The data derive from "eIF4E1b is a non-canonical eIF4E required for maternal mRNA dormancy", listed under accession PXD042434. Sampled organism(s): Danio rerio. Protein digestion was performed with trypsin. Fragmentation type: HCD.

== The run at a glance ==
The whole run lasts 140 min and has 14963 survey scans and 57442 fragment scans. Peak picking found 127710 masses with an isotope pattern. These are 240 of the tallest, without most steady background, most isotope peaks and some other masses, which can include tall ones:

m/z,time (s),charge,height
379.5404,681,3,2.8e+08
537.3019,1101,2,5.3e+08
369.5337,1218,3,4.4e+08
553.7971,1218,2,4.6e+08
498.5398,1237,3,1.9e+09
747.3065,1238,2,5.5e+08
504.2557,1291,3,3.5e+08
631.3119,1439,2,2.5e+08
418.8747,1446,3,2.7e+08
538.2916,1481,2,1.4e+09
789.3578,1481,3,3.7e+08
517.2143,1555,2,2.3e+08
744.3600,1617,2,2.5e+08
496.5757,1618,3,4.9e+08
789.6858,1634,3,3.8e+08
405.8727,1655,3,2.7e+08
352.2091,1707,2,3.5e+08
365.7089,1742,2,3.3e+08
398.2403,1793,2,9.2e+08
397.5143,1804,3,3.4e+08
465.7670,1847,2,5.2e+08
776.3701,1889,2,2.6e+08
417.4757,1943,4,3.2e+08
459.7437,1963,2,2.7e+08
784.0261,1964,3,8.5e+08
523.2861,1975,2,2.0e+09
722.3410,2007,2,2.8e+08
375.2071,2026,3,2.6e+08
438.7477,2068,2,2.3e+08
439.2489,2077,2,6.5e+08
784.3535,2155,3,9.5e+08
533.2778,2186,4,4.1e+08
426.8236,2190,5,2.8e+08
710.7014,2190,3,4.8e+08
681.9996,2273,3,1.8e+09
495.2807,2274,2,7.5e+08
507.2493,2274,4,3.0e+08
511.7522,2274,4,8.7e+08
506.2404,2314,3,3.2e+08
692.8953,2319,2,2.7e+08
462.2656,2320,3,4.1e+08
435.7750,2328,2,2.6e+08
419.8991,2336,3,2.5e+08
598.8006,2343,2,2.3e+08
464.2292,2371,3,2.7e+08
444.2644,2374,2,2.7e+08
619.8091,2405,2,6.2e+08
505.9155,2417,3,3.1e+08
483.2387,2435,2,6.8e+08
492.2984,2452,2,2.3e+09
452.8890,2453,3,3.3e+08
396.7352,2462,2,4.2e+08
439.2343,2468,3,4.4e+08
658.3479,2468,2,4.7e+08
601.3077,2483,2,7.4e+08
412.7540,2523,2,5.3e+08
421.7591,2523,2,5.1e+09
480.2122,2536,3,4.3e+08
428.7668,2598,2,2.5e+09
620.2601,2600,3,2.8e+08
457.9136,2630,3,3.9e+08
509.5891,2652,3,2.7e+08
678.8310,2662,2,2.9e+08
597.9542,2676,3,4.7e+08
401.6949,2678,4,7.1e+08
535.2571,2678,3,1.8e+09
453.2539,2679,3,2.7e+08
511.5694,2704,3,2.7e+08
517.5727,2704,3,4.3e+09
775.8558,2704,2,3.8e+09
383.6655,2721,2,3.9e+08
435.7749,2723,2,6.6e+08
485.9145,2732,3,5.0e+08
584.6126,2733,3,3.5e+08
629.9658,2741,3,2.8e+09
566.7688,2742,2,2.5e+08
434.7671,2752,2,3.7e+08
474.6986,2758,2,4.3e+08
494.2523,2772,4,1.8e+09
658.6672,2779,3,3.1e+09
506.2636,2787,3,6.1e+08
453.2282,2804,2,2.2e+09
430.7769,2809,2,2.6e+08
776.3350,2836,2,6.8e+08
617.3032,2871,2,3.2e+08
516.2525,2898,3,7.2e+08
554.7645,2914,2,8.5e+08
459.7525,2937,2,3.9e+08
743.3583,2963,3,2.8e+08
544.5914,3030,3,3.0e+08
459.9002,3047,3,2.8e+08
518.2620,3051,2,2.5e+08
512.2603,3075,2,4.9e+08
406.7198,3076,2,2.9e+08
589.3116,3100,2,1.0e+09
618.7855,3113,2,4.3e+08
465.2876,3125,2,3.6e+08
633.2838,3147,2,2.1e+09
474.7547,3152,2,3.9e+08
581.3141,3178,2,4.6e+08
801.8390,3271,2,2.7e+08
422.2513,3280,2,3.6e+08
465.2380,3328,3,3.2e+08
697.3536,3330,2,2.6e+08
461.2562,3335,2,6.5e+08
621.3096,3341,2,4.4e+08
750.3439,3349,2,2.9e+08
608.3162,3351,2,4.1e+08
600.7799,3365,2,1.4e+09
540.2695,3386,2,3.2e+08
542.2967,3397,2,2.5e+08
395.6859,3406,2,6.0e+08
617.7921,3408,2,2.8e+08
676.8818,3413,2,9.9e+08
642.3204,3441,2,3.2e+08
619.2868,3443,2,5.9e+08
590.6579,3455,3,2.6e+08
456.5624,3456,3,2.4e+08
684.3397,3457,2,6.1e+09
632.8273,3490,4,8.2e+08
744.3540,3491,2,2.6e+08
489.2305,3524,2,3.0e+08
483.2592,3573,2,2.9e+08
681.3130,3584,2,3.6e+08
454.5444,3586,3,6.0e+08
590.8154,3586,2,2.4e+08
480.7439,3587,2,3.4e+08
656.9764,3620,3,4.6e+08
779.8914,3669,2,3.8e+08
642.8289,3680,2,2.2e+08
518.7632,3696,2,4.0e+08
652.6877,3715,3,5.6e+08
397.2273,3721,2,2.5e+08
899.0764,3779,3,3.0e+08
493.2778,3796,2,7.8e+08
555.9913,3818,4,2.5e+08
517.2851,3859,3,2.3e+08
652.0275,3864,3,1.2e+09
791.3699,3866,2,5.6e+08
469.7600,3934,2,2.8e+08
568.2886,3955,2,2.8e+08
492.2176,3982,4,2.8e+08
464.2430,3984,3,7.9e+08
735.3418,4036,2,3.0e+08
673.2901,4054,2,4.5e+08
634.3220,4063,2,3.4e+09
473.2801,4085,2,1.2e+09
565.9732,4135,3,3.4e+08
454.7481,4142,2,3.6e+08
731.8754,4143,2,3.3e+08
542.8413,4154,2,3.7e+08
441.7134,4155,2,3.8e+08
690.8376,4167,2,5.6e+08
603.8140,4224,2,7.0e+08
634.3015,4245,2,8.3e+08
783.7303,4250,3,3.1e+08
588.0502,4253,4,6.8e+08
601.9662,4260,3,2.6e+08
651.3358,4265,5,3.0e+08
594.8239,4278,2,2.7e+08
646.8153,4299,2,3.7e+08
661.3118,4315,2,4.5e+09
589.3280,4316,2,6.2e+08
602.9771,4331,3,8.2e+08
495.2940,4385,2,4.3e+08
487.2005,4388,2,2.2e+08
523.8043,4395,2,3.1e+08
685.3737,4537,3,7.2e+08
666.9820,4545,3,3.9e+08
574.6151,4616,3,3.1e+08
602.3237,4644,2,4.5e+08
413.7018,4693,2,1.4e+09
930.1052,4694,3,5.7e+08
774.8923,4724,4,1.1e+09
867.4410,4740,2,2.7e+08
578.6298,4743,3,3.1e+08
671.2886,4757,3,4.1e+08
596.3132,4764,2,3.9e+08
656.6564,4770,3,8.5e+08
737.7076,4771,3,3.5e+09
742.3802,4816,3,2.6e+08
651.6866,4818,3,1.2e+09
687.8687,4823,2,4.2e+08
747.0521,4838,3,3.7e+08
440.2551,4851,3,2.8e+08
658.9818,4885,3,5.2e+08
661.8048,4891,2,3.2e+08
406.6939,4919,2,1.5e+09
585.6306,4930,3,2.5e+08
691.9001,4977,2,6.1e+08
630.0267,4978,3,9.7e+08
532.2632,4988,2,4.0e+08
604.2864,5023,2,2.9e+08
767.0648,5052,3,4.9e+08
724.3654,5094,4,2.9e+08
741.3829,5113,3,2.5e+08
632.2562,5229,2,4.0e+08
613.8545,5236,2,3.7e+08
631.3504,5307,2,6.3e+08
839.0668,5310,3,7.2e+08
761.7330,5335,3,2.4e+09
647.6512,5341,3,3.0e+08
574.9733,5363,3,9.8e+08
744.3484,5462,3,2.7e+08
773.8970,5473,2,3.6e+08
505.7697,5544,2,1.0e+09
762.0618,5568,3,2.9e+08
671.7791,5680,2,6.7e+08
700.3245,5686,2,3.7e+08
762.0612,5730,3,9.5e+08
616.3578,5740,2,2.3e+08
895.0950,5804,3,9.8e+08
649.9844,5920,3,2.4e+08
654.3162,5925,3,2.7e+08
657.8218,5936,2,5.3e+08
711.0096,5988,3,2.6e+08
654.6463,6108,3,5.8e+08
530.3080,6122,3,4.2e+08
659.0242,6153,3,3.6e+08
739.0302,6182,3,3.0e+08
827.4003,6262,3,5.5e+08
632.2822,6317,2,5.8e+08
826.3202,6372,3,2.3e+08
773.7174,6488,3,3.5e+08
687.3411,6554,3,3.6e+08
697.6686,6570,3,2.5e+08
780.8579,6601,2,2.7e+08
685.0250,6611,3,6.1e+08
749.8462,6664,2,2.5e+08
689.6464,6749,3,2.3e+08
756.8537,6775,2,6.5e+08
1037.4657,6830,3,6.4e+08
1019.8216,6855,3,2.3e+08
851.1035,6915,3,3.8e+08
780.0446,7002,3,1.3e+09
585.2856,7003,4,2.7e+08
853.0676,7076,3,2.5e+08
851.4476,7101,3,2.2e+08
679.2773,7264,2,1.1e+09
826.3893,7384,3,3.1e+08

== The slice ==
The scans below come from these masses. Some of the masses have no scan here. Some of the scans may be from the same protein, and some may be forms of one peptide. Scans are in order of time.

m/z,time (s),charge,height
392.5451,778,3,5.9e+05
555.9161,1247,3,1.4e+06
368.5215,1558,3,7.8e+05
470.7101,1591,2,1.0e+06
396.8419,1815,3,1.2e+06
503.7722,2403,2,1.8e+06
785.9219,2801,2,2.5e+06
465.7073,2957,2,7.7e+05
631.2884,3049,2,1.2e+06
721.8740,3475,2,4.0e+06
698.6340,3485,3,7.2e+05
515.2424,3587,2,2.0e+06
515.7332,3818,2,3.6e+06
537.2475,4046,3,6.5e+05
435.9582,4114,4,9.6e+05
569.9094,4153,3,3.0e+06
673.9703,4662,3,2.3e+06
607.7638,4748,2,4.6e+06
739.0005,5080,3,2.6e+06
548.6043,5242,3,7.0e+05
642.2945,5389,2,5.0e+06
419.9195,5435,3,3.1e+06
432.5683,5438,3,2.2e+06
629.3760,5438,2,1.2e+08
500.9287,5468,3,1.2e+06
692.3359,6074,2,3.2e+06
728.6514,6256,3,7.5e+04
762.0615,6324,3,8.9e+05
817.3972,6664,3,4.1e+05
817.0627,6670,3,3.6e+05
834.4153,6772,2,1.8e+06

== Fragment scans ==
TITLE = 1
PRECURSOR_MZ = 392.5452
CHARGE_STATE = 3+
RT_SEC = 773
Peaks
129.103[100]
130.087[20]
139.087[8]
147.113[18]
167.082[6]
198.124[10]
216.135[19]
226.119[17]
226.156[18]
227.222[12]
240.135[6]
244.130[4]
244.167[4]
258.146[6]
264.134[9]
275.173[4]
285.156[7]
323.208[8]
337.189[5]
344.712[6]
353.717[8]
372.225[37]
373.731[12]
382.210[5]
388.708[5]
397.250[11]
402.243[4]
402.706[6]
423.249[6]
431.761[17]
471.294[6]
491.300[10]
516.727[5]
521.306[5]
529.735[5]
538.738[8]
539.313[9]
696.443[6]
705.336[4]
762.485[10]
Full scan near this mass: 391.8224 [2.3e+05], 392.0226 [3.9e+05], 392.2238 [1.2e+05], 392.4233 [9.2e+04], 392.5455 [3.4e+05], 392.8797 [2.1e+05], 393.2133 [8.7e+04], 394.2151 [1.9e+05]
Call: SKS[+79.9663]PPKVPQK
Est. probability: 99%
Annotation: y1-H2O = 129.10, y3 = 372.23, y1-NH3 = 130.09, b2 = 216.14, int PK = 226.16, y1 = 147.11, int PQ = 226.12, y8-H3PO4(2+) = 431.76, y7(2+) = 397.25, b2-H2O = 198.12, int PPK = 323.21, b7-H3PO4(2+) = 353.72, b3-H3PO4 = 285.16, y4 = 471.29, y2-NH3 = 258.15, y6 = 696.44, b5-H3PO4(2+) = 240.14, b7(2+) = 402.71, b4-H3PO4 = 382.21, b8-H3PO4(2+) = 402.24, y2 = 275.17, b6 = 705.34

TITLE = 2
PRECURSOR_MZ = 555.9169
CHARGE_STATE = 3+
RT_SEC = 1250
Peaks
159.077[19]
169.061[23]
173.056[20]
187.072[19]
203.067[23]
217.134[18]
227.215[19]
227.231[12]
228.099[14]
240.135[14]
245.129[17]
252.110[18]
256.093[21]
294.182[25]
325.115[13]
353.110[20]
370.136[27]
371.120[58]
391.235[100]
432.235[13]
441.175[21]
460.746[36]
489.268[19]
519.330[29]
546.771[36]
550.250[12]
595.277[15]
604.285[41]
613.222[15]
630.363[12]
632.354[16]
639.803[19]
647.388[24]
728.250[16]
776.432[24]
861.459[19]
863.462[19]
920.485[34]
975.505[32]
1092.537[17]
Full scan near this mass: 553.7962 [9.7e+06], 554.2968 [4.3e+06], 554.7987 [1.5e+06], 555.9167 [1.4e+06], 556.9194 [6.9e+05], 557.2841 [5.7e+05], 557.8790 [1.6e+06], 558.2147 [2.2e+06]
Call: QGSDADGDGSEQKPFK
Est. probability: 99%
Annotation: y3 = 391.24, b4-NH3 = 371.12, y11(2+) = 604.29, y10(2+) = 546.77, y8(2+) = 460.75, y8 = 920.49, y4 = 519.33, b4-H2O = 370.14, y2 = 294.18, y6 = 776.43, y5 = 647.39, int SD = 203.07, b2-NH3 = 169.06, b3-NH3 = 256.09, b5-H2O = 441.18, int DG = 173.06, y7 = 863.46, y12(2+) = 639.80, int DA = 187.07, int DA-CO = 159.08, int PF-CO = 217.13, y10 = 1092.54, int PF = 245.13, b8-H2O = 728.25, y11-H2O(2+) = 595.28, b7-H2O = 613.22, y7(2+) = 432.24, y5-NH3 = 630.36

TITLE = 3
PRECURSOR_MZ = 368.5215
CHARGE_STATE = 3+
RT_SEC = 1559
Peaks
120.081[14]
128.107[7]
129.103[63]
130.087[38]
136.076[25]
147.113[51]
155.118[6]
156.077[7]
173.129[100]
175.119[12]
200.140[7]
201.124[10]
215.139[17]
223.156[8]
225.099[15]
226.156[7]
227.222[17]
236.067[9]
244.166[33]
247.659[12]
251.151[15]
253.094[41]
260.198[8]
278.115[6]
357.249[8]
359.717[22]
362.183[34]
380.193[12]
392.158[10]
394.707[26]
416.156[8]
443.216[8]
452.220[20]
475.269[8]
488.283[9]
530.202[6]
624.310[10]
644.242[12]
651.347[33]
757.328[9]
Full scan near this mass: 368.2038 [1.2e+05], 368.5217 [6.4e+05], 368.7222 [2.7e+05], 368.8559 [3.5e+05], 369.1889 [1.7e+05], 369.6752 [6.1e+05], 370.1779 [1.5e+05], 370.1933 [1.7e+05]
Call: SLDHYNNLK
Est. probability: 99%
Annotation: a2 = 173.13, y1-H2O = 129.10, y1 = 147.11, int DH = 253.09, y1-NH3 = 130.09, y5 = 651.35, y6(2+) = 394.71, Y immonium = 136.08, y7(2+) = 452.22, int DH-CO = 225.10, b2 = 201.12, int YNN = 392.16, y4 = 488.28, int DHY = 416.16, y2 = 260.20, y7-H2O(2+) = 443.22, int DHYN = 530.20, int YN = 278.12

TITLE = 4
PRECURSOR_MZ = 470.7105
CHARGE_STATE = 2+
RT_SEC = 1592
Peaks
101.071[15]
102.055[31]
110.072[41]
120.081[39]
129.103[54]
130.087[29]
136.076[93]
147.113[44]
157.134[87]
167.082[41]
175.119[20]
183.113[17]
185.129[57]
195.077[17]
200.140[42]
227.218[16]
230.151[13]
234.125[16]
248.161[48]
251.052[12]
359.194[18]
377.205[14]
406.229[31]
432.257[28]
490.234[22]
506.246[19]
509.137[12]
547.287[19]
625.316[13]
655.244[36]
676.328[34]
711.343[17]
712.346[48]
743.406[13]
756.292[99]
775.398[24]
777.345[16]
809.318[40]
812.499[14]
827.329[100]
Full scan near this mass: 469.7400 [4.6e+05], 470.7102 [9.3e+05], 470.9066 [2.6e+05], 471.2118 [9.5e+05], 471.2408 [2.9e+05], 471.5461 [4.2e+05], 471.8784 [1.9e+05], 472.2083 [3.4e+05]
Call: IATC[+45.9877]EETK
Est. probability: 90%
Annotation: y7 = 827.33, y6 = 756.29, a2 = 157.13, b2 = 185.13, y1-H2O = 129.10, y2 = 248.16, y1 = 147.11, y7-H2O = 809.32, y5 = 655.24, E immonium = 102.06, y1-NH3 = 130.09, y4 = 506.25, y3-H2O = 359.19, y3 = 377.21, y2-H2O = 230.15, int TC[+45.9877] = 251.05, int TC[+45.9877]EE = 509.14
Probable second peptide in the scan: EM[+15.9949]MTQVEDERK [z=3] - y3 = 432.26, y4 = 547.29, y5 = 676.33, y6 = 775.40

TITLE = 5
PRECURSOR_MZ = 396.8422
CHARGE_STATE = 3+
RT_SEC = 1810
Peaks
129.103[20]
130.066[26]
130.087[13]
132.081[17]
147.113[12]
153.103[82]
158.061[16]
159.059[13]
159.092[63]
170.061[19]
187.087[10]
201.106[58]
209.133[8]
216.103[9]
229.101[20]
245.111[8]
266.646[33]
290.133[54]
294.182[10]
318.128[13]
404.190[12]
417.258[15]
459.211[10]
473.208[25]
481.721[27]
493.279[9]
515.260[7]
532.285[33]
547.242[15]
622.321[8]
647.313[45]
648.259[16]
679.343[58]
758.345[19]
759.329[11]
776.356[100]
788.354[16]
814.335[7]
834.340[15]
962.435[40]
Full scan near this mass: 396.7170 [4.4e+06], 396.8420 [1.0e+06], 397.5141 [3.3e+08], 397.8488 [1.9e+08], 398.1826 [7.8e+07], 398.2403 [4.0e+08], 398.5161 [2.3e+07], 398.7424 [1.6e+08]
Call: no confident match

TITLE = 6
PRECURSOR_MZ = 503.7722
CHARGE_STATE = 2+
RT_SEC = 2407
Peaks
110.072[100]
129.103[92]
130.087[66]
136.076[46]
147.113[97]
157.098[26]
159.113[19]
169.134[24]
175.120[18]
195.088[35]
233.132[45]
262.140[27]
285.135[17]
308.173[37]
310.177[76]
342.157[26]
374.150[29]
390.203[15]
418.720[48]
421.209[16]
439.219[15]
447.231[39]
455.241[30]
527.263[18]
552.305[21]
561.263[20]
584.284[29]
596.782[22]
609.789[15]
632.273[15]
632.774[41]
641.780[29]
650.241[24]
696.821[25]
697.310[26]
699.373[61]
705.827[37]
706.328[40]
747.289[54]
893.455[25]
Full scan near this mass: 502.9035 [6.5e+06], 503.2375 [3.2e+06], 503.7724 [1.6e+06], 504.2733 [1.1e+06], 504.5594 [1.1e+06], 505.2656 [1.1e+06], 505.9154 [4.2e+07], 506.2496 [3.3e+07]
Call: IGHFIEYK
Est. probability: 99%
Annotation: H immonium = 110.07, y1 = 147.11, y1-H2O = 129.10, y2 = 310.18, y1-NH3 = 130.09, y5 = 699.37, y6(2+) = 418.72, Y immonium = 136.08, y7(2+) = 447.23, b3 = 308.17, int GH = 195.09, b4 = 455.24, int GHF = 342.16, y7 = 893.46, y4 = 552.31, int HFIE = 527.26, int HF = 285.14, y3-H2O = 421.21, int FIE = 390.20, y3 = 439.22

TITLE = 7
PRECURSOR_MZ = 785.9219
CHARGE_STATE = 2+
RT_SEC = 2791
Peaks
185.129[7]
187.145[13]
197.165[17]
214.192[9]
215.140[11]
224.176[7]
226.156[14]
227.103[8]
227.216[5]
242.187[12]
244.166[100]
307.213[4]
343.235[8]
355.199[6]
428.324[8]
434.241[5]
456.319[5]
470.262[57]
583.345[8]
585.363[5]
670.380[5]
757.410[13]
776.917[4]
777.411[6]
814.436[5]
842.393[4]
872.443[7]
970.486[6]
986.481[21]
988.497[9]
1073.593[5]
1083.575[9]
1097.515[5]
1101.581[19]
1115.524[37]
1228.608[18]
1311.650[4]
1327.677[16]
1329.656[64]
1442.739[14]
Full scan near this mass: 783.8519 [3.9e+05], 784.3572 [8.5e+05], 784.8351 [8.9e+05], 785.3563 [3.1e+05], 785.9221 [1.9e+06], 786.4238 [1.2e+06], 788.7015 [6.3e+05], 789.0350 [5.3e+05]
Call: KITIENDSSLPEPK
Est. probability: 99%
Annotation: y2 = 244.17, y12 = 1329.66, y4 = 470.26, y10 = 1115.52, y9 = 986.48, b10 = 1101.58, y11 = 1228.61, b12 = 1327.68, y2-H2O = 226.16, y13 = 1442.74, int IT-CO = 187.15, y7 = 757.41, b2 = 242.19, int IT = 215.14, b9 = 988.50, b10-H2O = 1083.58, a2 = 214.19, b3 = 343.24, int PE = 227.10, a4 = 428.32, y5 = 583.35, b2-H2O = 224.18, y8 = 872.44, y3-H2O = 355.20, b9-H2O = 970.49, precursor-NH3(2+) = 777.41, b7 = 814.44, y10-H2O = 1097.52, b4 = 456.32, a10 = 1073.59, y6 = 670.38, b5 = 585.36, y12-H2O = 1311.65, precursor-H2O(2+) = 776.92

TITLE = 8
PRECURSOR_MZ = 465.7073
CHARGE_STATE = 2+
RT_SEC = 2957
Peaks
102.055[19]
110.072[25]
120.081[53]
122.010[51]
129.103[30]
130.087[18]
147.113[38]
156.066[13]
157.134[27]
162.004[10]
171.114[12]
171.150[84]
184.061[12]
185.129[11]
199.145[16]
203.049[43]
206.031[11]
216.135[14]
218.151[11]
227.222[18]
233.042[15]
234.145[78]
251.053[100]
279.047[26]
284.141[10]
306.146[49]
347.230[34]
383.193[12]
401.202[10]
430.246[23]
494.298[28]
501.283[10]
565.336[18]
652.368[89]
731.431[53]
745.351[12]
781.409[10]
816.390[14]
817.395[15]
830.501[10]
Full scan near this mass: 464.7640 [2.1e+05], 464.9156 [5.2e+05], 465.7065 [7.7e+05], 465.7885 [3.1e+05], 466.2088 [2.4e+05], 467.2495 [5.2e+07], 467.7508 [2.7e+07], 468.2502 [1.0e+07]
Call: C[+45.9877]ESAFLSK
Est. probability: 90%
Annotation: a2 = 251.05, y6 = 652.37, y2 = 234.15, F immonium = 120.08, a1 = 122.01, int SAF = 306.15, y1 = 147.11, y3 = 347.23, y1-H2O = 129.10, y4 = 494.30, b2 = 279.05, E immonium = 102.06, y1-NH3 = 130.09, y5 = 565.34, y2-H2O = 216.14, y7 = 781.41

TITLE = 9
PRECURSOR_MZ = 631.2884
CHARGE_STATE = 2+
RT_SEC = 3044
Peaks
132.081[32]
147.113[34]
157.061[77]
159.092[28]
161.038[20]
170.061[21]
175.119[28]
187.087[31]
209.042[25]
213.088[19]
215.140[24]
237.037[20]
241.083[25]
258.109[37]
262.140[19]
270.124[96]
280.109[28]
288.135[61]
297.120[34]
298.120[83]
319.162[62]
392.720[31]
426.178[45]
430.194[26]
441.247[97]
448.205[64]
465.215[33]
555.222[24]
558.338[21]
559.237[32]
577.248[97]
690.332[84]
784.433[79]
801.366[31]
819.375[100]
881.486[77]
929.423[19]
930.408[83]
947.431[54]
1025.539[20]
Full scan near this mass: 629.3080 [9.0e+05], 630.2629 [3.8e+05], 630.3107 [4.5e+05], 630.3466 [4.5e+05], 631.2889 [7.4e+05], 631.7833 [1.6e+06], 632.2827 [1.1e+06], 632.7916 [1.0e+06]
Call: SC[+45.9877]GSPPEIVNGR
Est. probability: 90%
Annotation: y8(2+) = 441.25, y7 = 784.43, y8 = 881.49, y7(2+) = 392.72, y1 = 175.12, a2 = 209.04, y5 = 558.34, b2 = 237.04, y10 = 1025.54
Probable second peptide in the scan: EWQEIEEGDK [z=2] - y1 = 147.11, y2 = 262.14, y3 = 319.16, y4 = 448.21, y5 = 577.25, y6 = 690.33, y7 = 819.38, y8 = 947.43

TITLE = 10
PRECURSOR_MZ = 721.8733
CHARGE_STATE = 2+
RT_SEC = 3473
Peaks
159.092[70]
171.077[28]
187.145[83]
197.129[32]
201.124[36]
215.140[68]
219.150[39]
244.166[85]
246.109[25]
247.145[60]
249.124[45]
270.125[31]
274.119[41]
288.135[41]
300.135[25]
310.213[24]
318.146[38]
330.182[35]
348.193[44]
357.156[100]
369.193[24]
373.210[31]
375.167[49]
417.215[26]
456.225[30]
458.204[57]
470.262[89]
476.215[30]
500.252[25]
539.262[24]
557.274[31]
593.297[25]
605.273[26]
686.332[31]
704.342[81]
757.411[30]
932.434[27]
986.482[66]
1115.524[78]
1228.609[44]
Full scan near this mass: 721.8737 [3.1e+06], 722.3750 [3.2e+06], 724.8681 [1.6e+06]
Compared with scan 7, this peptide measures about 128.10 Da lighter. The peaks in common include that scan's y2, y4, y7, y9, y10 and y11. Shifted by that mass: scan 7's b3 to 215.14 (b2 here), b7 to 686.33 (b6 here).
Call: ITIENDSSLPEPK
Est. probability: 99%
Annotation: y4 = 470.26, y2 = 244.17, a2 = 187.15, y10 = 1115.52, b2 = 215.14, y9 = 986.48, y11 = 1228.61, b2-H2O = 197.13, y3 = 373.21, b6 = 686.33, y7 = 757.41, b3-H2O = 310.21

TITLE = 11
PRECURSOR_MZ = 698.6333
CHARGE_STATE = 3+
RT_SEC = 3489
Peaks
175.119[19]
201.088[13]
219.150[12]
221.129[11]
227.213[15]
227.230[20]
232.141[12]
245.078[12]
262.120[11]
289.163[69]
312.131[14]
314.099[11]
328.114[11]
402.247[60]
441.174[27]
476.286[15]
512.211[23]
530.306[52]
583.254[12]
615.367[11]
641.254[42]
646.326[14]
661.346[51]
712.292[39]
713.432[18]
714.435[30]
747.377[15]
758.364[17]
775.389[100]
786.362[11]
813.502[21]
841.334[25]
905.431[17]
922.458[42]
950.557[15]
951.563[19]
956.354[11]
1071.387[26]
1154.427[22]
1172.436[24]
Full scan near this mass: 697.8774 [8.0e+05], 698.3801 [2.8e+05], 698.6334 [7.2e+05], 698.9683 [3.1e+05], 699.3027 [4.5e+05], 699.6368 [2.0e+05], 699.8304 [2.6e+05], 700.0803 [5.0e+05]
Call: SSHEAEAEDDTFNMQIGGR
Est. probability: 99%
Annotation: y7 = 775.39, y3 = 289.16, y4 = 402.25, y5 = 530.31, y6 = 661.35, b6 = 641.25, y8 = 922.46, b7 = 712.29, b4 = 441.17, b10 = 1071.39, b8 = 841.33, b11 = 1172.44, b5 = 512.21, b11-H2O = 1154.43, y1 = 175.12, y7-NH3 = 758.36, y8-NH3 = 905.43, b3 = 312.13, int EA = 201.09, int ED = 245.08, y2 = 232.14, b9 = 956.35, int FN = 262.12

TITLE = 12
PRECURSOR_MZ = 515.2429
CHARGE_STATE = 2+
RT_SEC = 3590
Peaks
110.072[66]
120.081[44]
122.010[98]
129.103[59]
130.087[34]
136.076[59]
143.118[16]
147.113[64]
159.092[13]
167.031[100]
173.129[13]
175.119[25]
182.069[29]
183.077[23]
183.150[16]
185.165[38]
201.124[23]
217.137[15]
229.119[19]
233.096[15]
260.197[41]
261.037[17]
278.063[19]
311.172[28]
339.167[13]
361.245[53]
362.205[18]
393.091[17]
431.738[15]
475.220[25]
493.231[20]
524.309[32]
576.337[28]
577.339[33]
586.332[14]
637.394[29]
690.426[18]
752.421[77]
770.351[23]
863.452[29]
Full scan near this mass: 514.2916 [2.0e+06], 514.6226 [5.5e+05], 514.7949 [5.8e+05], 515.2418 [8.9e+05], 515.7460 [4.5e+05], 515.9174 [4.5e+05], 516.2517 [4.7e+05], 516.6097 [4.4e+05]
Call: C[+45.9877]QDLYTLK
Est. probability: 90%
Annotation: a1 = 122.01, y6 = 752.42, y1 = 147.11, Y immonium = 136.08, y1-H2O = 129.10, y3 = 361.25, y2 = 260.20, y1-NH3 = 130.09, y4 = 524.31, y5 = 637.39, y7-NH3 = 863.45, int DL-CO = 201.12, int DLYT = 493.23, b2 = 278.06, int DL = 229.12, b2-NH3 = 261.04, b3 = 393.09, y7-H2O(2+) = 431.74

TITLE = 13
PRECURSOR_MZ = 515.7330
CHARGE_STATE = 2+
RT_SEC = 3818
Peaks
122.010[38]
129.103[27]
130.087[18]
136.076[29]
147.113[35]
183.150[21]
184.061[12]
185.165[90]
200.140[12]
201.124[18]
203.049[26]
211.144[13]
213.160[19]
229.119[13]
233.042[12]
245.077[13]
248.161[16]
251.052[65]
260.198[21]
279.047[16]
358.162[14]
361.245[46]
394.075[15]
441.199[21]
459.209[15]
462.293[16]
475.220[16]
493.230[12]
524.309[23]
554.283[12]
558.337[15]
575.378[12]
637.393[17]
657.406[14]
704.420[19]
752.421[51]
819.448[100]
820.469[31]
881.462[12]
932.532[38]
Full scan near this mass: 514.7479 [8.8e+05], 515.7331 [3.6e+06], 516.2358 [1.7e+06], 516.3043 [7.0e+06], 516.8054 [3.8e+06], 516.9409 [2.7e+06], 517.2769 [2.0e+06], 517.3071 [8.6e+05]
Call: C[+45.9877]EDLYTLK
Est. probability: 90%
Annotation: a2 = 251.05, y6 = 752.42, y3 = 361.25, a1 = 122.01, y1 = 147.11, Y immonium = 136.08, y1-H2O = 129.10, y4 = 524.31, y2 = 260.20, y1-NH3 = 130.09, y5 = 637.39, b2 = 279.05, b3 = 394.08, int EDL = 358.16, int DLYT = 493.23, y7 = 881.46
Probable second peptide in the scan: VLDELTLTK [z=2] - b2 = 213.16, y2 = 248.16, y4 = 462.29, y5 = 575.38, y6 = 704.42, y7 = 819.45, y8 = 932.53

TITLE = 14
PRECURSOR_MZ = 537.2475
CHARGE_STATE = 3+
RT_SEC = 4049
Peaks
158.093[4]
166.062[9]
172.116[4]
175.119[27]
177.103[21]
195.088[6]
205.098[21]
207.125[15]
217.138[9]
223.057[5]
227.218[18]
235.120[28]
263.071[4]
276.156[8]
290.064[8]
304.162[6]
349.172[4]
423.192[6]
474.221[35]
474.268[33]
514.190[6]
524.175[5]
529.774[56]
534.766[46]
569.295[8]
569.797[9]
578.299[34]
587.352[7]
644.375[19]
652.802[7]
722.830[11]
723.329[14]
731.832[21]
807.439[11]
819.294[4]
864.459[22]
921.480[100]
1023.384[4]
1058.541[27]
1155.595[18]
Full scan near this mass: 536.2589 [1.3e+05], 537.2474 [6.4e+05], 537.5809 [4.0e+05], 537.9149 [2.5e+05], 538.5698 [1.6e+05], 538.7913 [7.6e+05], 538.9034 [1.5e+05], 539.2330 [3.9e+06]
Call: FGTC[+45.9877]PHGGYGLGLER
Est. probability: 90%
Annotation: y9 = 921.48, y10(2+) = 529.77, y11(2+) = 578.30, y4 = 474.27, int PH = 235.12, y1 = 175.12, y10 = 1058.54, y8 = 864.46, b2 = 205.10, y14(2+) = 731.83, a2 = 177.10, y6 = 644.38, y11 = 1155.60, int PH-CO = 207.13, y14-H2O(2+) M+1 = 723.33, y14-H2O(2+) = 722.83, y7 = 807.44, y11-H2O(2+) M+1 = 569.80, y11-H2O(2+) = 569.30, y12(2+) = 652.80, y5 = 587.35, int HG = 195.09, y2 = 304.16, y1-NH3 = 158.09, b10 = 1023.38

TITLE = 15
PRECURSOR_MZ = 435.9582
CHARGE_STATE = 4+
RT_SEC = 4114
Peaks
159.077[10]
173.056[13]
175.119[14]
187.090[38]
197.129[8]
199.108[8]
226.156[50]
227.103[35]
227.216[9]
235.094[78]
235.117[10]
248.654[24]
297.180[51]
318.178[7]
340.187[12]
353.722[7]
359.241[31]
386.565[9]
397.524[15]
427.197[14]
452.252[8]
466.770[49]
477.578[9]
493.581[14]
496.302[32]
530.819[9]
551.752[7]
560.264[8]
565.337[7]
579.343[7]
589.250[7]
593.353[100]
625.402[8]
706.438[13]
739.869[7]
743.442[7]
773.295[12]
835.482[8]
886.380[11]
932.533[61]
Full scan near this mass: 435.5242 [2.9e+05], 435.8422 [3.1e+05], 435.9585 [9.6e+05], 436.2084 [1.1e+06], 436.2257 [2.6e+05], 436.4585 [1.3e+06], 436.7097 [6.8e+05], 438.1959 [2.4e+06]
Call: C[+45.9877]LDGC[+45.9877]PKPEIPHAIR
Est. probability: 90%
Annotation: y5 = 593.35, a2 = 235.09, y8 = 932.53, y5(2+) = 297.18, int PK = 226.16, y8(2+) = 466.77, int PE = 227.10, y4 = 496.30, y3 = 359.24, y4(2+) = 248.65, y13(3+) = 493.58, y1 = 175.12, int DG = 173.06, y6 = 706.44, int PEI = 340.19, int PH = 235.12, y10(3+) = 386.57, y9(2+) = 530.82, y7 = 835.48, int PKPE = 452.25, int PE-CO = 199.11, y6(2+) = 353.72, y10(2+) = 579.34, y13(2+) = 739.87, int PKPEI = 565.34

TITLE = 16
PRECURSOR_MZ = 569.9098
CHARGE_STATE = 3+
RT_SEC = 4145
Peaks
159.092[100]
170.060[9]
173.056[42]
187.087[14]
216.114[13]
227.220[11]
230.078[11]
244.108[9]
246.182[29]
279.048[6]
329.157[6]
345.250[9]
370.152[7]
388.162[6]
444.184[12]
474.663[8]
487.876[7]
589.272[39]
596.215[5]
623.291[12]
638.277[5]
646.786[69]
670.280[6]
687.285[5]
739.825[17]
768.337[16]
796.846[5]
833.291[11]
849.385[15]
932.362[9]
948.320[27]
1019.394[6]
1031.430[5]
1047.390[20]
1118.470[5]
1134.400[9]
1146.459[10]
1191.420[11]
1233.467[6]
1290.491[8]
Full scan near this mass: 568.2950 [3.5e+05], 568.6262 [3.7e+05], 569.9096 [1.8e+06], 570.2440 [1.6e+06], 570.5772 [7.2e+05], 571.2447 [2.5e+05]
Call: DGGWDGRDPEC[+45.9877]EVVK
Est. probability: 90%
Annotation: W immonium = 159.09, y11(2+) = 646.79, b2 = 173.06, y10(2+) = 589.27, y2 = 246.18, y12(2+) = 739.83, y13(2+) = 768.34, y7 = 849.39, int GW-CO = 216.11, y5 = 623.29, int DGRD = 444.18, b3 = 230.08, int GW = 244.11, y3 = 345.25, int EC[+45.9877] = 279.05, int DGR = 329.16, y14(2+) = 796.85, y11-NH3(2+) = 638.28

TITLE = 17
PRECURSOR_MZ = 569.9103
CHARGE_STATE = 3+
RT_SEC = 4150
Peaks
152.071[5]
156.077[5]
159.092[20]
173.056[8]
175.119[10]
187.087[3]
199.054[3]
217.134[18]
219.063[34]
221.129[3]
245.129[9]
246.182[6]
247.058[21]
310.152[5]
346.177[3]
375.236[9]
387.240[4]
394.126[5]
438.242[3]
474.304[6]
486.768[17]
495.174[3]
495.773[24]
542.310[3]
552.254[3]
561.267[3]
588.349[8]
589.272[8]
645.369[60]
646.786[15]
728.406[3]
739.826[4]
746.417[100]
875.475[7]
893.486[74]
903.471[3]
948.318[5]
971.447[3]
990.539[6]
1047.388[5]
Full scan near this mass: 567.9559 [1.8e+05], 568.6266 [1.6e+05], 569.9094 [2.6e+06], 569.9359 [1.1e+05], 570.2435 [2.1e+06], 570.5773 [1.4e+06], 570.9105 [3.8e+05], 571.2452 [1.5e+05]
The same precursor as scan 16 and at about the same time. The peaks in common include that scan's b2, y2, y10(2+), y11(2+) and y12(2+).
Call: DGGWDGRDPEC[+45.9877]EVVK
Est. probability: 90%
Annotation: W immonium = 159.09, y11(2+) = 646.79, b2 = 173.06, y10(2+) = 589.27, y2 = 246.18, y12(2+) = 739.83, y9-NH3(2+) = 552.25

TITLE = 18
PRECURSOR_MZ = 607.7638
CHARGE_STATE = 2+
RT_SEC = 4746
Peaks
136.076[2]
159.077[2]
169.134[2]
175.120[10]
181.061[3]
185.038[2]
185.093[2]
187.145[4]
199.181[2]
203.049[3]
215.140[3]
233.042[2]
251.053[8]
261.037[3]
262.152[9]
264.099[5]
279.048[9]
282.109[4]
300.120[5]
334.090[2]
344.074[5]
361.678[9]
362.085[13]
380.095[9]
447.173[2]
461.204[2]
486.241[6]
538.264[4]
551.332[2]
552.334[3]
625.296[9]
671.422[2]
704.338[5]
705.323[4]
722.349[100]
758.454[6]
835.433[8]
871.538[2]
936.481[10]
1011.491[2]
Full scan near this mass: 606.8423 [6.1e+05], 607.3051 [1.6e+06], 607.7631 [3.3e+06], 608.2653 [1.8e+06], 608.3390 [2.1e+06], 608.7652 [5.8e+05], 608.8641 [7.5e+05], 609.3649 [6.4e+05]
Call: EC[+45.9877]TLPSFESR
Est. probability: 90%
Annotation: y6 = 722.35, b3-H2O = 362.09, y1 = 175.12, y8 = 936.48, y6(2+) = 361.68, y5 = 625.30, b2 = 279.05, y2 = 262.15, b3 = 380.10, a2 = 251.05, y7 = 835.43, y6-H2O = 704.34, int TL-CO = 187.15, y6-NH3 = 705.32, y4 = 538.26, b2-H2O = 261.04, int TL = 215.14, int PS = 185.09, int PSFE = 461.20

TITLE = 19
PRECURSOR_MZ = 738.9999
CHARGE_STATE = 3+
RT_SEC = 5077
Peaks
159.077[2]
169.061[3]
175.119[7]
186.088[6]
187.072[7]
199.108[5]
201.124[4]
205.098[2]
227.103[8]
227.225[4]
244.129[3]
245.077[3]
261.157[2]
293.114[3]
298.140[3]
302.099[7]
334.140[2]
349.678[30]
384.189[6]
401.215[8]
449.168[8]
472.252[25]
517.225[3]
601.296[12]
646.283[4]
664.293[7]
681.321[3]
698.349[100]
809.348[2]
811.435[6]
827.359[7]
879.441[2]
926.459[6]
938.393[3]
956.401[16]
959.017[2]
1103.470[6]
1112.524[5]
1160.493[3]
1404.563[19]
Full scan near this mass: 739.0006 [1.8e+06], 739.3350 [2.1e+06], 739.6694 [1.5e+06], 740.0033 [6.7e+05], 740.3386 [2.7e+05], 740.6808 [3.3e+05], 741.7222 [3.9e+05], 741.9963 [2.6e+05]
Call: KDDGTFYEFGEDIPEAPER
Est. probability: 99%
Annotation: y6 = 698.35, y6(2+) = 349.68, y4 = 472.25, b12 = 1404.56, b8 = 956.40, y5 = 601.30, y3 = 401.22, int FGED = 449.17, b2-NH3 = 227.10, y1 = 175.12, b6 = 664.29, b7 = 827.36, int GED = 302.10, int GE = 187.07, b9 = 1103.47, y3-NH3 = 384.19, y7 = 811.44, y8 = 926.46, y10 = 1112.52, b6-H2O = 646.28, b2 = 244.13, int PEA = 298.14, b5 = 517.23, int GE-H2O = 169.06, y6-NH3 = 681.32, b10 = 1160.49, b8-H2O = 938.39, int ED = 245.08, int YE = 293.11, b7-H2O = 809.35, int EFG = 334.14, int GT = 159.08, int FG = 205.10

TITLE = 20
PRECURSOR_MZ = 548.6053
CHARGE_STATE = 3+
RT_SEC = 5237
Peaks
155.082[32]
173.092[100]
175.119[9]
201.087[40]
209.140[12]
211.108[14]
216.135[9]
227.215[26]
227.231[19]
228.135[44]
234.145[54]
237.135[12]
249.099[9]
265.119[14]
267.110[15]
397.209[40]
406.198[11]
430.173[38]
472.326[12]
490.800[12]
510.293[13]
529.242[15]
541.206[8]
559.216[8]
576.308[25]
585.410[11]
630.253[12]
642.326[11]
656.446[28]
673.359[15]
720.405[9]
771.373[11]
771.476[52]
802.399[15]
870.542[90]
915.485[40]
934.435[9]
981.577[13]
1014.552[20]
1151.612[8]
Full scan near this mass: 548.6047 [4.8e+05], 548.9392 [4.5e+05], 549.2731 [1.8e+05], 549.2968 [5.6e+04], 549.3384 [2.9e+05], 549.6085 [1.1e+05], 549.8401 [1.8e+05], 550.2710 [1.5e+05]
Call: AEYEHVLEYLYSK
Est. probability: 99%
Annotation: a2 = 173.09, y2 = 234.15, b2 = 201.09, y7 = 915.49, y3 = 397.21, int YEH = 430.17, y9(2+) = 576.31, y8 = 1014.55, int EH = 267.11, int YEHV = 529.24, y6 = 802.40, y5 = 673.36, y4 = 510.29, int HV-CO = 209.14, int HV = 237.14, b5 = 630.25, int LEY = 406.20, y2-H2O = 216.14, int EH-H2O = 249.10, int EYEH = 559.22, y9 = 1151.61
Probable second peptide in the scan: VQVDAILALR [z=2] - y1 = 175.12, b2 = 228.14, y4 = 472.33, y5 = 585.41, y6 = 656.45, y7 = 771.48, y8 = 870.54

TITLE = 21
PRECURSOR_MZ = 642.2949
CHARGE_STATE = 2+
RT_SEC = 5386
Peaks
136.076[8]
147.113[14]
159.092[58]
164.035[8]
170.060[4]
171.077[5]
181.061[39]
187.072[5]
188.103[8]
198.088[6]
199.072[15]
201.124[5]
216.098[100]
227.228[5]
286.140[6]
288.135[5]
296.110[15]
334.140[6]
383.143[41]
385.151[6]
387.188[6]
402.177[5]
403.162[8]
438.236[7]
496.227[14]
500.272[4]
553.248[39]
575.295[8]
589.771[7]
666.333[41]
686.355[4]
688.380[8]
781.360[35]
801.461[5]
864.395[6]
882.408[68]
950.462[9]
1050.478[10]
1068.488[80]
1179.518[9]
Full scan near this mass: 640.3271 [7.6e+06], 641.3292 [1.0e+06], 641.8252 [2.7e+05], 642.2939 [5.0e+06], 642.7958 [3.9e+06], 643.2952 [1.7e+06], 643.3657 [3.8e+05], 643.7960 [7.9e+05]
Call: SQWTDLGLSC[+45.9877]K
Est. probability: 90%
Annotation: b2 = 216.10, y9 = 1068.49, y8 = 882.41, W immonium = 159.09, y3 = 383.14, y6 = 666.33, y5 = 553.25, y7 = 781.36, y2 = 296.11, b2-NH3 = 199.07, y1 = 147.11, y4 = 496.23, y9-H2O = 1050.48, y10-NH3 = 1179.52, int WTD = 403.16, a2 = 188.10, y10-H2O(2+) = 589.77, int DLG = 286.14, int TDLG = 387.19, b3-NH3 = 385.15, y8-H2O = 864.40, b2-H2O = 198.09, int LS = 201.12, b3 = 402.18, int WT = 288.14

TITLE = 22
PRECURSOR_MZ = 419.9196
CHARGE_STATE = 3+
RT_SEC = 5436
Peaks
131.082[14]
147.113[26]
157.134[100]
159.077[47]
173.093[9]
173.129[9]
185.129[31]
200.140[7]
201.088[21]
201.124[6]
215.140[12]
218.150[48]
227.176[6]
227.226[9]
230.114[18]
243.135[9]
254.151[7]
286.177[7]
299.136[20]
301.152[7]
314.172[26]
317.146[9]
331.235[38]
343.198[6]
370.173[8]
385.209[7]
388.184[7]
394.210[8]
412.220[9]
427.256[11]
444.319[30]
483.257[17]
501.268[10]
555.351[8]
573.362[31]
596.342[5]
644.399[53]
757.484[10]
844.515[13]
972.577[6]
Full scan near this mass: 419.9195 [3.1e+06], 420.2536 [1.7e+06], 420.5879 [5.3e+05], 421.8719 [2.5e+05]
Call: AITGASLAEILAK
Est. probability: 99%
Annotation: a2 = 157.13, y6 = 644.40, y2 = 218.15, int TG = 159.08, y3 = 331.24, y5 = 573.36, b2 = 185.13, y4 = 444.32, y1 = 147.11, int LAE = 314.17, int AE = 201.09, int TGA = 230.11, b6-H2O = 483.26, int TG-CO = 131.08, y8 = 844.52, int IT = 215.14, int LAEI = 427.26, y7 = 757.48, b6 = 501.27, int AE-CO = 173.09, int TGAS = 317.15, int EI = 243.14, y5-H2O = 555.35, y2-H2O = 200.14, b3 = 286.18, y2-NH3 = 201.12, int IL = 227.18, y10 = 972.58, b4 = 343.20, b7-H2O = 596.34

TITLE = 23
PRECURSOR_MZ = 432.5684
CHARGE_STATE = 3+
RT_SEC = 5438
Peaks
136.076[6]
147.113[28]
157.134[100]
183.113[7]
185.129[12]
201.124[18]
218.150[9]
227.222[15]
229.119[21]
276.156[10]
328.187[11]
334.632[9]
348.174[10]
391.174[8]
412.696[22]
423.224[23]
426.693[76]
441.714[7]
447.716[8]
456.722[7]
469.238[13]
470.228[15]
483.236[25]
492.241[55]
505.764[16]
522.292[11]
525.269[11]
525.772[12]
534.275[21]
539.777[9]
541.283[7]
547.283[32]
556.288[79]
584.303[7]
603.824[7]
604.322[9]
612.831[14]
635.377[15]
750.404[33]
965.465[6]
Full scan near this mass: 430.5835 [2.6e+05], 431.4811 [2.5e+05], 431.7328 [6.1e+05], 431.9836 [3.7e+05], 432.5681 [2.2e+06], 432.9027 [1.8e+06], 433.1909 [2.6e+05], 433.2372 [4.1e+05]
Relative to scan 22, the neutral mass is about 37.95 Da heavier. The peaks in common include that scan's b2, y1 and y2.
Call: AITGASLAEILAK plus a calcium ion in place of two protons (+37.947 Da), site not determined
Est. probability: 90%
Annotation: a2 = 157.13, y11(2+) = 556.29, y11-H2O(2+) = 547.28, y1 = 147.11, y2-NH3 = 201.12, y10(2+) = 505.76, y12(2+) = 612.83, b2 = 185.13, y2 = 218.15, y12-NH3(2+) = 604.32, y12-H2O(2+) = 603.82, b10 = 965.47

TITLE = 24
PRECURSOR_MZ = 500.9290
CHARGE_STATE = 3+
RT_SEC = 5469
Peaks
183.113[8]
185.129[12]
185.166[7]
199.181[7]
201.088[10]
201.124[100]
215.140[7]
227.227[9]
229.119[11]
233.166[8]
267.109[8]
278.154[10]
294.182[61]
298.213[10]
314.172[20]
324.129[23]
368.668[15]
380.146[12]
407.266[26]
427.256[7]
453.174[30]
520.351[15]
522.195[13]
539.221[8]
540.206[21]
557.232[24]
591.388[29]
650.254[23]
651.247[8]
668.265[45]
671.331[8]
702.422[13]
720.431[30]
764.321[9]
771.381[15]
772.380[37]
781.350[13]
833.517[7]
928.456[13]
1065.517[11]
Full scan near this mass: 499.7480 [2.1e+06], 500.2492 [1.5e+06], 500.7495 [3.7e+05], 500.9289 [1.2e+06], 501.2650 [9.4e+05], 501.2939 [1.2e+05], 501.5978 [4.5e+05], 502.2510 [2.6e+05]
Call: DAHESQLEALIFK
Est. probability: 99%
Annotation: y2 = 294.18, b6 = 668.27, b4 = 453.17, y6 = 720.43, y5 = 591.39, y3 = 407.27, b6-H2O = 650.25, b3 = 324.13, b5 = 540.21, int LEA = 314.17, y4 = 520.35, b7 = 781.35, b5-H2O = 522.20, y6-H2O = 702.42, int AL = 185.13, int EA = 201.09, int ALI = 298.21, b7-NH3 = 764.32, int HE = 267.11, int LEAL = 427.26, y7 = 833.52

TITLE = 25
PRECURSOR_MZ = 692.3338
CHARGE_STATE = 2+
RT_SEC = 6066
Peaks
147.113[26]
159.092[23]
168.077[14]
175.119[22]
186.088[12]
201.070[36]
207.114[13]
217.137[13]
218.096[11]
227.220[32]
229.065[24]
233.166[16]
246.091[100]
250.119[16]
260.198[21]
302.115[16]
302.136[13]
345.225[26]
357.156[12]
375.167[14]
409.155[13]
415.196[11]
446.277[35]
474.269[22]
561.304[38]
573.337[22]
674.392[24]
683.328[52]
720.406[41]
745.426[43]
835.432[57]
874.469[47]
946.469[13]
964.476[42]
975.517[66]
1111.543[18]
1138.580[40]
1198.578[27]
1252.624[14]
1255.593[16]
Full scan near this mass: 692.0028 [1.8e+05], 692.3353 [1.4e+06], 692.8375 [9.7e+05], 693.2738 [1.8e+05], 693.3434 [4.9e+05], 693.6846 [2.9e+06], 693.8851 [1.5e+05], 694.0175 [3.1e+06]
Call: MNYTEAIDWLK
Est. probability: 99%
Annotation: b2 = 246.09, y8 = 975.52, precursor-H2O(2+) = 683.33, y7 = 874.47, y6 = 745.43, y9 = 1138.58, y4 = 561.30, y3 = 446.28, y1 = 147.11, b2-NH3 = 229.07, y5 = 674.39, W immonium = 159.09, y2 = 260.20, int DW = 302.12, y10 = 1252.62, b3 = 409.16, int TEA = 302.14, int IDW = 415.20, a2 = 218.10

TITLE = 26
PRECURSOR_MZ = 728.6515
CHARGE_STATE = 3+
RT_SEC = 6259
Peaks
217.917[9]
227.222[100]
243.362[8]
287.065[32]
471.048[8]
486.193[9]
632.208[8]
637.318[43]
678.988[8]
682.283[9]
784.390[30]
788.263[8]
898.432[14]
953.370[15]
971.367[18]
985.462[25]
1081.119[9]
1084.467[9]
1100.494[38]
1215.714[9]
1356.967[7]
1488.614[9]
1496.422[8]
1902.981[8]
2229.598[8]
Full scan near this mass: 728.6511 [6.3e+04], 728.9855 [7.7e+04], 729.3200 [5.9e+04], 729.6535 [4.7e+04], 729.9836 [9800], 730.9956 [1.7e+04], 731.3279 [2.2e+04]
Call: C[+45.9877]HPLGQSDSIDSNFC[+45.9877]SLLR
Est. probability: 90%
Annotation: y5 = 637.32, y9 = 1100.49, b2 = 287.07, y6 = 784.39, y8 = 985.46, b9 = 971.37, b9-H2O = 953.37, y7 = 898.43, b6 = 682.28, b10 = 1084.47, b9(2+) = 486.19, y18(3+) = 678.99

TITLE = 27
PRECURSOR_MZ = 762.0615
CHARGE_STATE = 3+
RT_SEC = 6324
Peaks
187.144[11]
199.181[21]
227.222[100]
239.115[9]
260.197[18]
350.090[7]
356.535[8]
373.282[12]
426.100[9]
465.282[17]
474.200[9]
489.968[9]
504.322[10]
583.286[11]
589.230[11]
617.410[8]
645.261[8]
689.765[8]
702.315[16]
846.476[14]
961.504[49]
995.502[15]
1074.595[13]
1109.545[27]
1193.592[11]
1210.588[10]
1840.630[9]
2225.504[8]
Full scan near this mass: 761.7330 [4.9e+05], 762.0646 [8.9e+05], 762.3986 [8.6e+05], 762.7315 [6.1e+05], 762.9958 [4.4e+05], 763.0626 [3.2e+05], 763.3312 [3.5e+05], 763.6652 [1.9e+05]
Call: none found
Several fragments fit a peptide of similar m/z: IITHPNFNGNTLDNDIMLIK [z=3] - y2 = 260.20, y3 = 373.28, b4 = 465.28, y4 = 504.32, y7 = 846.48, y8 = 961.50

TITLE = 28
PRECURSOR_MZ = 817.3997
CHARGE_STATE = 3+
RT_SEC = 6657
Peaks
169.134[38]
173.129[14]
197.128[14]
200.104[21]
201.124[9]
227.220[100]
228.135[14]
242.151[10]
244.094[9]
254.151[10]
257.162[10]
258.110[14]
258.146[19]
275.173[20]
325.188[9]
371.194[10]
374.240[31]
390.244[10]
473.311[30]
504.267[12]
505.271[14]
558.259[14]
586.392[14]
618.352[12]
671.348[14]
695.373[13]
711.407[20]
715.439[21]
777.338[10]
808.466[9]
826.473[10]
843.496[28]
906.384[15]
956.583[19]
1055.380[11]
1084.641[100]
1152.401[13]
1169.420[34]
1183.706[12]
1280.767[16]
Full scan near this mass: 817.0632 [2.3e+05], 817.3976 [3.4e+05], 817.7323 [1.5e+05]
Call: SSSSTQQAEC[+45.9877]NPVGALQELVVQK selected as M+1
Est. probability: 90%
Annotation: y10 = 1084.64, int PV-CO = 169.13, b11 = 1169.42, y3 = 374.24, y4 = 473.31, y7 = 843.50, int QA = 200.10, y6 = 715.44, y2 = 275.17, y2-NH3 = 258.15, y8 = 956.58, y12 = 1280.77, b9 = 906.38, int VQ = 228.14, int QE = 258.11, y5 = 586.39, int PV = 197.13, b11-NH3 = 1152.40, y11 = 1183.71, b10 = 1055.38, int LQE = 371.19, int PVG = 254.15, y7-NH3 = 826.47, b8 = 777.34, y2-H2O = 257.16, int LQ = 242.15, int PVGA = 325.19, b3-H2O = 244.09

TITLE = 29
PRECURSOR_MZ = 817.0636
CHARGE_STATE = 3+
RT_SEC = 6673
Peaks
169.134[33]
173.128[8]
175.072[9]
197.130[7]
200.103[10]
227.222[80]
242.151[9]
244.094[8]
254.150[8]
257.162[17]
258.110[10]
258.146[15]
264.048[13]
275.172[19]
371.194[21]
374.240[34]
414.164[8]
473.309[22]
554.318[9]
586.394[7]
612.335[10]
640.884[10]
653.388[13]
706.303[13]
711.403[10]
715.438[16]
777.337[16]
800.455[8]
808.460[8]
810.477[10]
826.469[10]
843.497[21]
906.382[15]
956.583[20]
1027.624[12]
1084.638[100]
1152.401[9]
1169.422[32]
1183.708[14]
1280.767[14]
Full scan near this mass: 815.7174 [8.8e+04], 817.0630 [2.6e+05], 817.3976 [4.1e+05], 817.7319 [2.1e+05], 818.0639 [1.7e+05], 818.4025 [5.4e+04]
Call: SSSSTQQAEC[+45.9877]NPVGALQELVVQK
Est. probability: 90%
Annotation: y10 = 1084.64, y3 = 374.24, int PV-CO = 169.13, b11 = 1169.42, y4 = 473.31, y7 = 843.50, int LQE = 371.19, y8 = 956.58, y2 = 275.17, y2-H2O = 257.16, b8 = 777.34, y6 = 715.44, y2-NH3 = 258.15, b9 = 906.38, y12 = 1280.77, y11 = 1183.71, int C[+45.9877]N = 264.05, b7 = 706.30, y9 = 1027.62, y7-NH3 = 826.47, y12(2+) = 640.88, int QA = 200.10, int QE = 258.11, b2 = 175.07, int LQ = 242.15, b11-NH3 = 1152.40, int PVG = 254.15, b3-H2O = 244.09, y5 = 586.39, int PV = 197.13

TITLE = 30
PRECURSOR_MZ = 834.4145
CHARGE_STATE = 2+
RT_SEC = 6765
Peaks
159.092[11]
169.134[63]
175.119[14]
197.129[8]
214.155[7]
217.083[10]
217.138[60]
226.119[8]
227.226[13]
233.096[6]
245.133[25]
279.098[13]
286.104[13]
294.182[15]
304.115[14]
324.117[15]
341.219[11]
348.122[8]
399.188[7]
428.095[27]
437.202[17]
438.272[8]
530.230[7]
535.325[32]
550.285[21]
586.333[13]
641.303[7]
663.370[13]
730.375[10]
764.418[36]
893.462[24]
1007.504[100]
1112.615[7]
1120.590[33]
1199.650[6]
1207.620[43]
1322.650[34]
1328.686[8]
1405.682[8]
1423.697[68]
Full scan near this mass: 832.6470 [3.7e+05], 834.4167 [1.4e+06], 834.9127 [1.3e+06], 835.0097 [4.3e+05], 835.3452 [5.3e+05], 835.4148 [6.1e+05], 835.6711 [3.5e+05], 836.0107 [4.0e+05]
Call: LMTDSINETILLC[+45.9877]R
Est. probability: 90%
Annotation: y8 = 1007.50, y12 = 1423.70, a2 = 217.14, y10 = 1207.62, y6 = 764.42, y11 = 1322.65, y9 = 1120.59, b2 = 245.13, y7 = 893.46, y4 = 550.29, y3 = 437.20, y2 = 324.12, int TDS = 304.12, y1 = 175.12, int TDS-H2O = 286.10, y5 = 663.37, int TD = 217.08, y12-H2O = 1405.68, int MTD = 348.12, b5-H2O = 530.23, int MT = 233.10

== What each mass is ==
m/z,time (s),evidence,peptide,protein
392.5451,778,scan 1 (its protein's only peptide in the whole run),SKS[+79.9663]PPKVPQK,Uncharacterized protein isoform X1 (A0AC58JKZ5) (rests on one peptide)
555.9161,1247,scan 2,QGSDADGDGSEQKPFK,nars1
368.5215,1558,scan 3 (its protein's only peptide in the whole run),SLDHYNNLK,Uncharacterized protein isoform X1 (A0AC58JKZ5) (rests on one peptide)
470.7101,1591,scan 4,IATC[+45.9877]EETK,rca2.1
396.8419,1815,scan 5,unknown,-
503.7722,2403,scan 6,IGHFIEYK,rca2.1
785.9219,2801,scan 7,KITIENDSSLPEPK,nars1
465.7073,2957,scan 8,C[+45.9877]ESAFLSK,rpl24
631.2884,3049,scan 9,SC[+45.9877]GSPPEIVNGR,rca2.1
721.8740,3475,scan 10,ITIENDSSLPEPK,nars1
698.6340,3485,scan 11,SSHEAEAEDDTFNMQIGGR,tarbp2
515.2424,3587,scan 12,C[+45.9877]QDLYTLK,a variant or close relative of rca2.1
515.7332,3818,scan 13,C[+45.9877]EDLYTLK,rca2.1
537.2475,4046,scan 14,FGTC[+45.9877]PHGGYGLGLER,nars1
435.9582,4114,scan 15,C[+45.9877]LDGC[+45.9877]PKPEIPHAIR,rca2.1
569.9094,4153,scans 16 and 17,DGGWDGRDPEC[+45.9877]EVVK,rca2.1
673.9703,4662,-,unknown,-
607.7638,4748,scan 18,EC[+45.9877]TLPSFESR,rca2.1
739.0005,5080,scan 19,KDDGTFYEFGEDIPEAPER,nars1
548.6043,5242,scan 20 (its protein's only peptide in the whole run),AEYEHVLEYLYSK,las1l (rests on one peptide)
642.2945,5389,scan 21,SQWTDLGLSC[+45.9877]K,rca2.1
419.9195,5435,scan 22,AITGASLAEILAK,rpl24
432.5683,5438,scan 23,"AITGASLAEILAK plus a calcium ion in place of two protons (+37.947 Da), site not determined",rpl24
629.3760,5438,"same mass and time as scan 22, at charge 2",AITGASLAEILAK,rpl24
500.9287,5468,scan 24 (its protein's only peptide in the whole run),DAHESQLEALIFK,myo5c (rests on one peptide)
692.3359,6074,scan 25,MNYTEAIDWLK,nars1
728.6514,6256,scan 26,C[+45.9877]HPLGQSDSIDSNFC[+45.9877]SLLR,tarbp2
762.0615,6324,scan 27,unknown,-
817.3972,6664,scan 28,SSSSTQQAEC[+45.9877]NPVGALQELVVQK selected as M+1,tarbp2
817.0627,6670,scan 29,SSSSTQQAEC[+45.9877]NPVGALQELVVQK,tarbp2
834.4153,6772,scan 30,LMTDSINETILLC[+45.9877]R,nars1

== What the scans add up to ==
- Scans 1 and 3: 2 peptides of Uncharacterized protein isoform X1 (zgc:152816, A0AC58JKZ5). These scans cover residues 98-107 and 896-904 of its 920 residues.
- Scans 2, 7, 10, 14, 19, 25 and 30: 7 peptides of Asparagine--tRNA ligase, cytoplasmic (nars1, A0A8N7TDX3). These scans cover residues 67-82, 155-168, 446-456, 462-494 and 563-577 of its 603 residues.
- Scans 4, 6, 9, 12, 13, 15, 16, 17, 18 and 21: 9 peptides of Regulator of complement activation group 2 gene 1 isoform X1 (rca2.1, A0A8M2B906) or of its close relatives.
- Scans 8, 22 and 23: 2 peptides of Large ribosomal subunit protein eL24 (rpl24, Q8JGR4). These scans cover residues 36-43 and 81-93 of its 157 residues.
- Scans 11, 26, 28 and 29: 3 peptides of RISC-loading complex subunit tarbp2 (tarbp2, Q7SXR1). These scans cover residues 129-151, 214-232 and 261-279 of its 346 residues.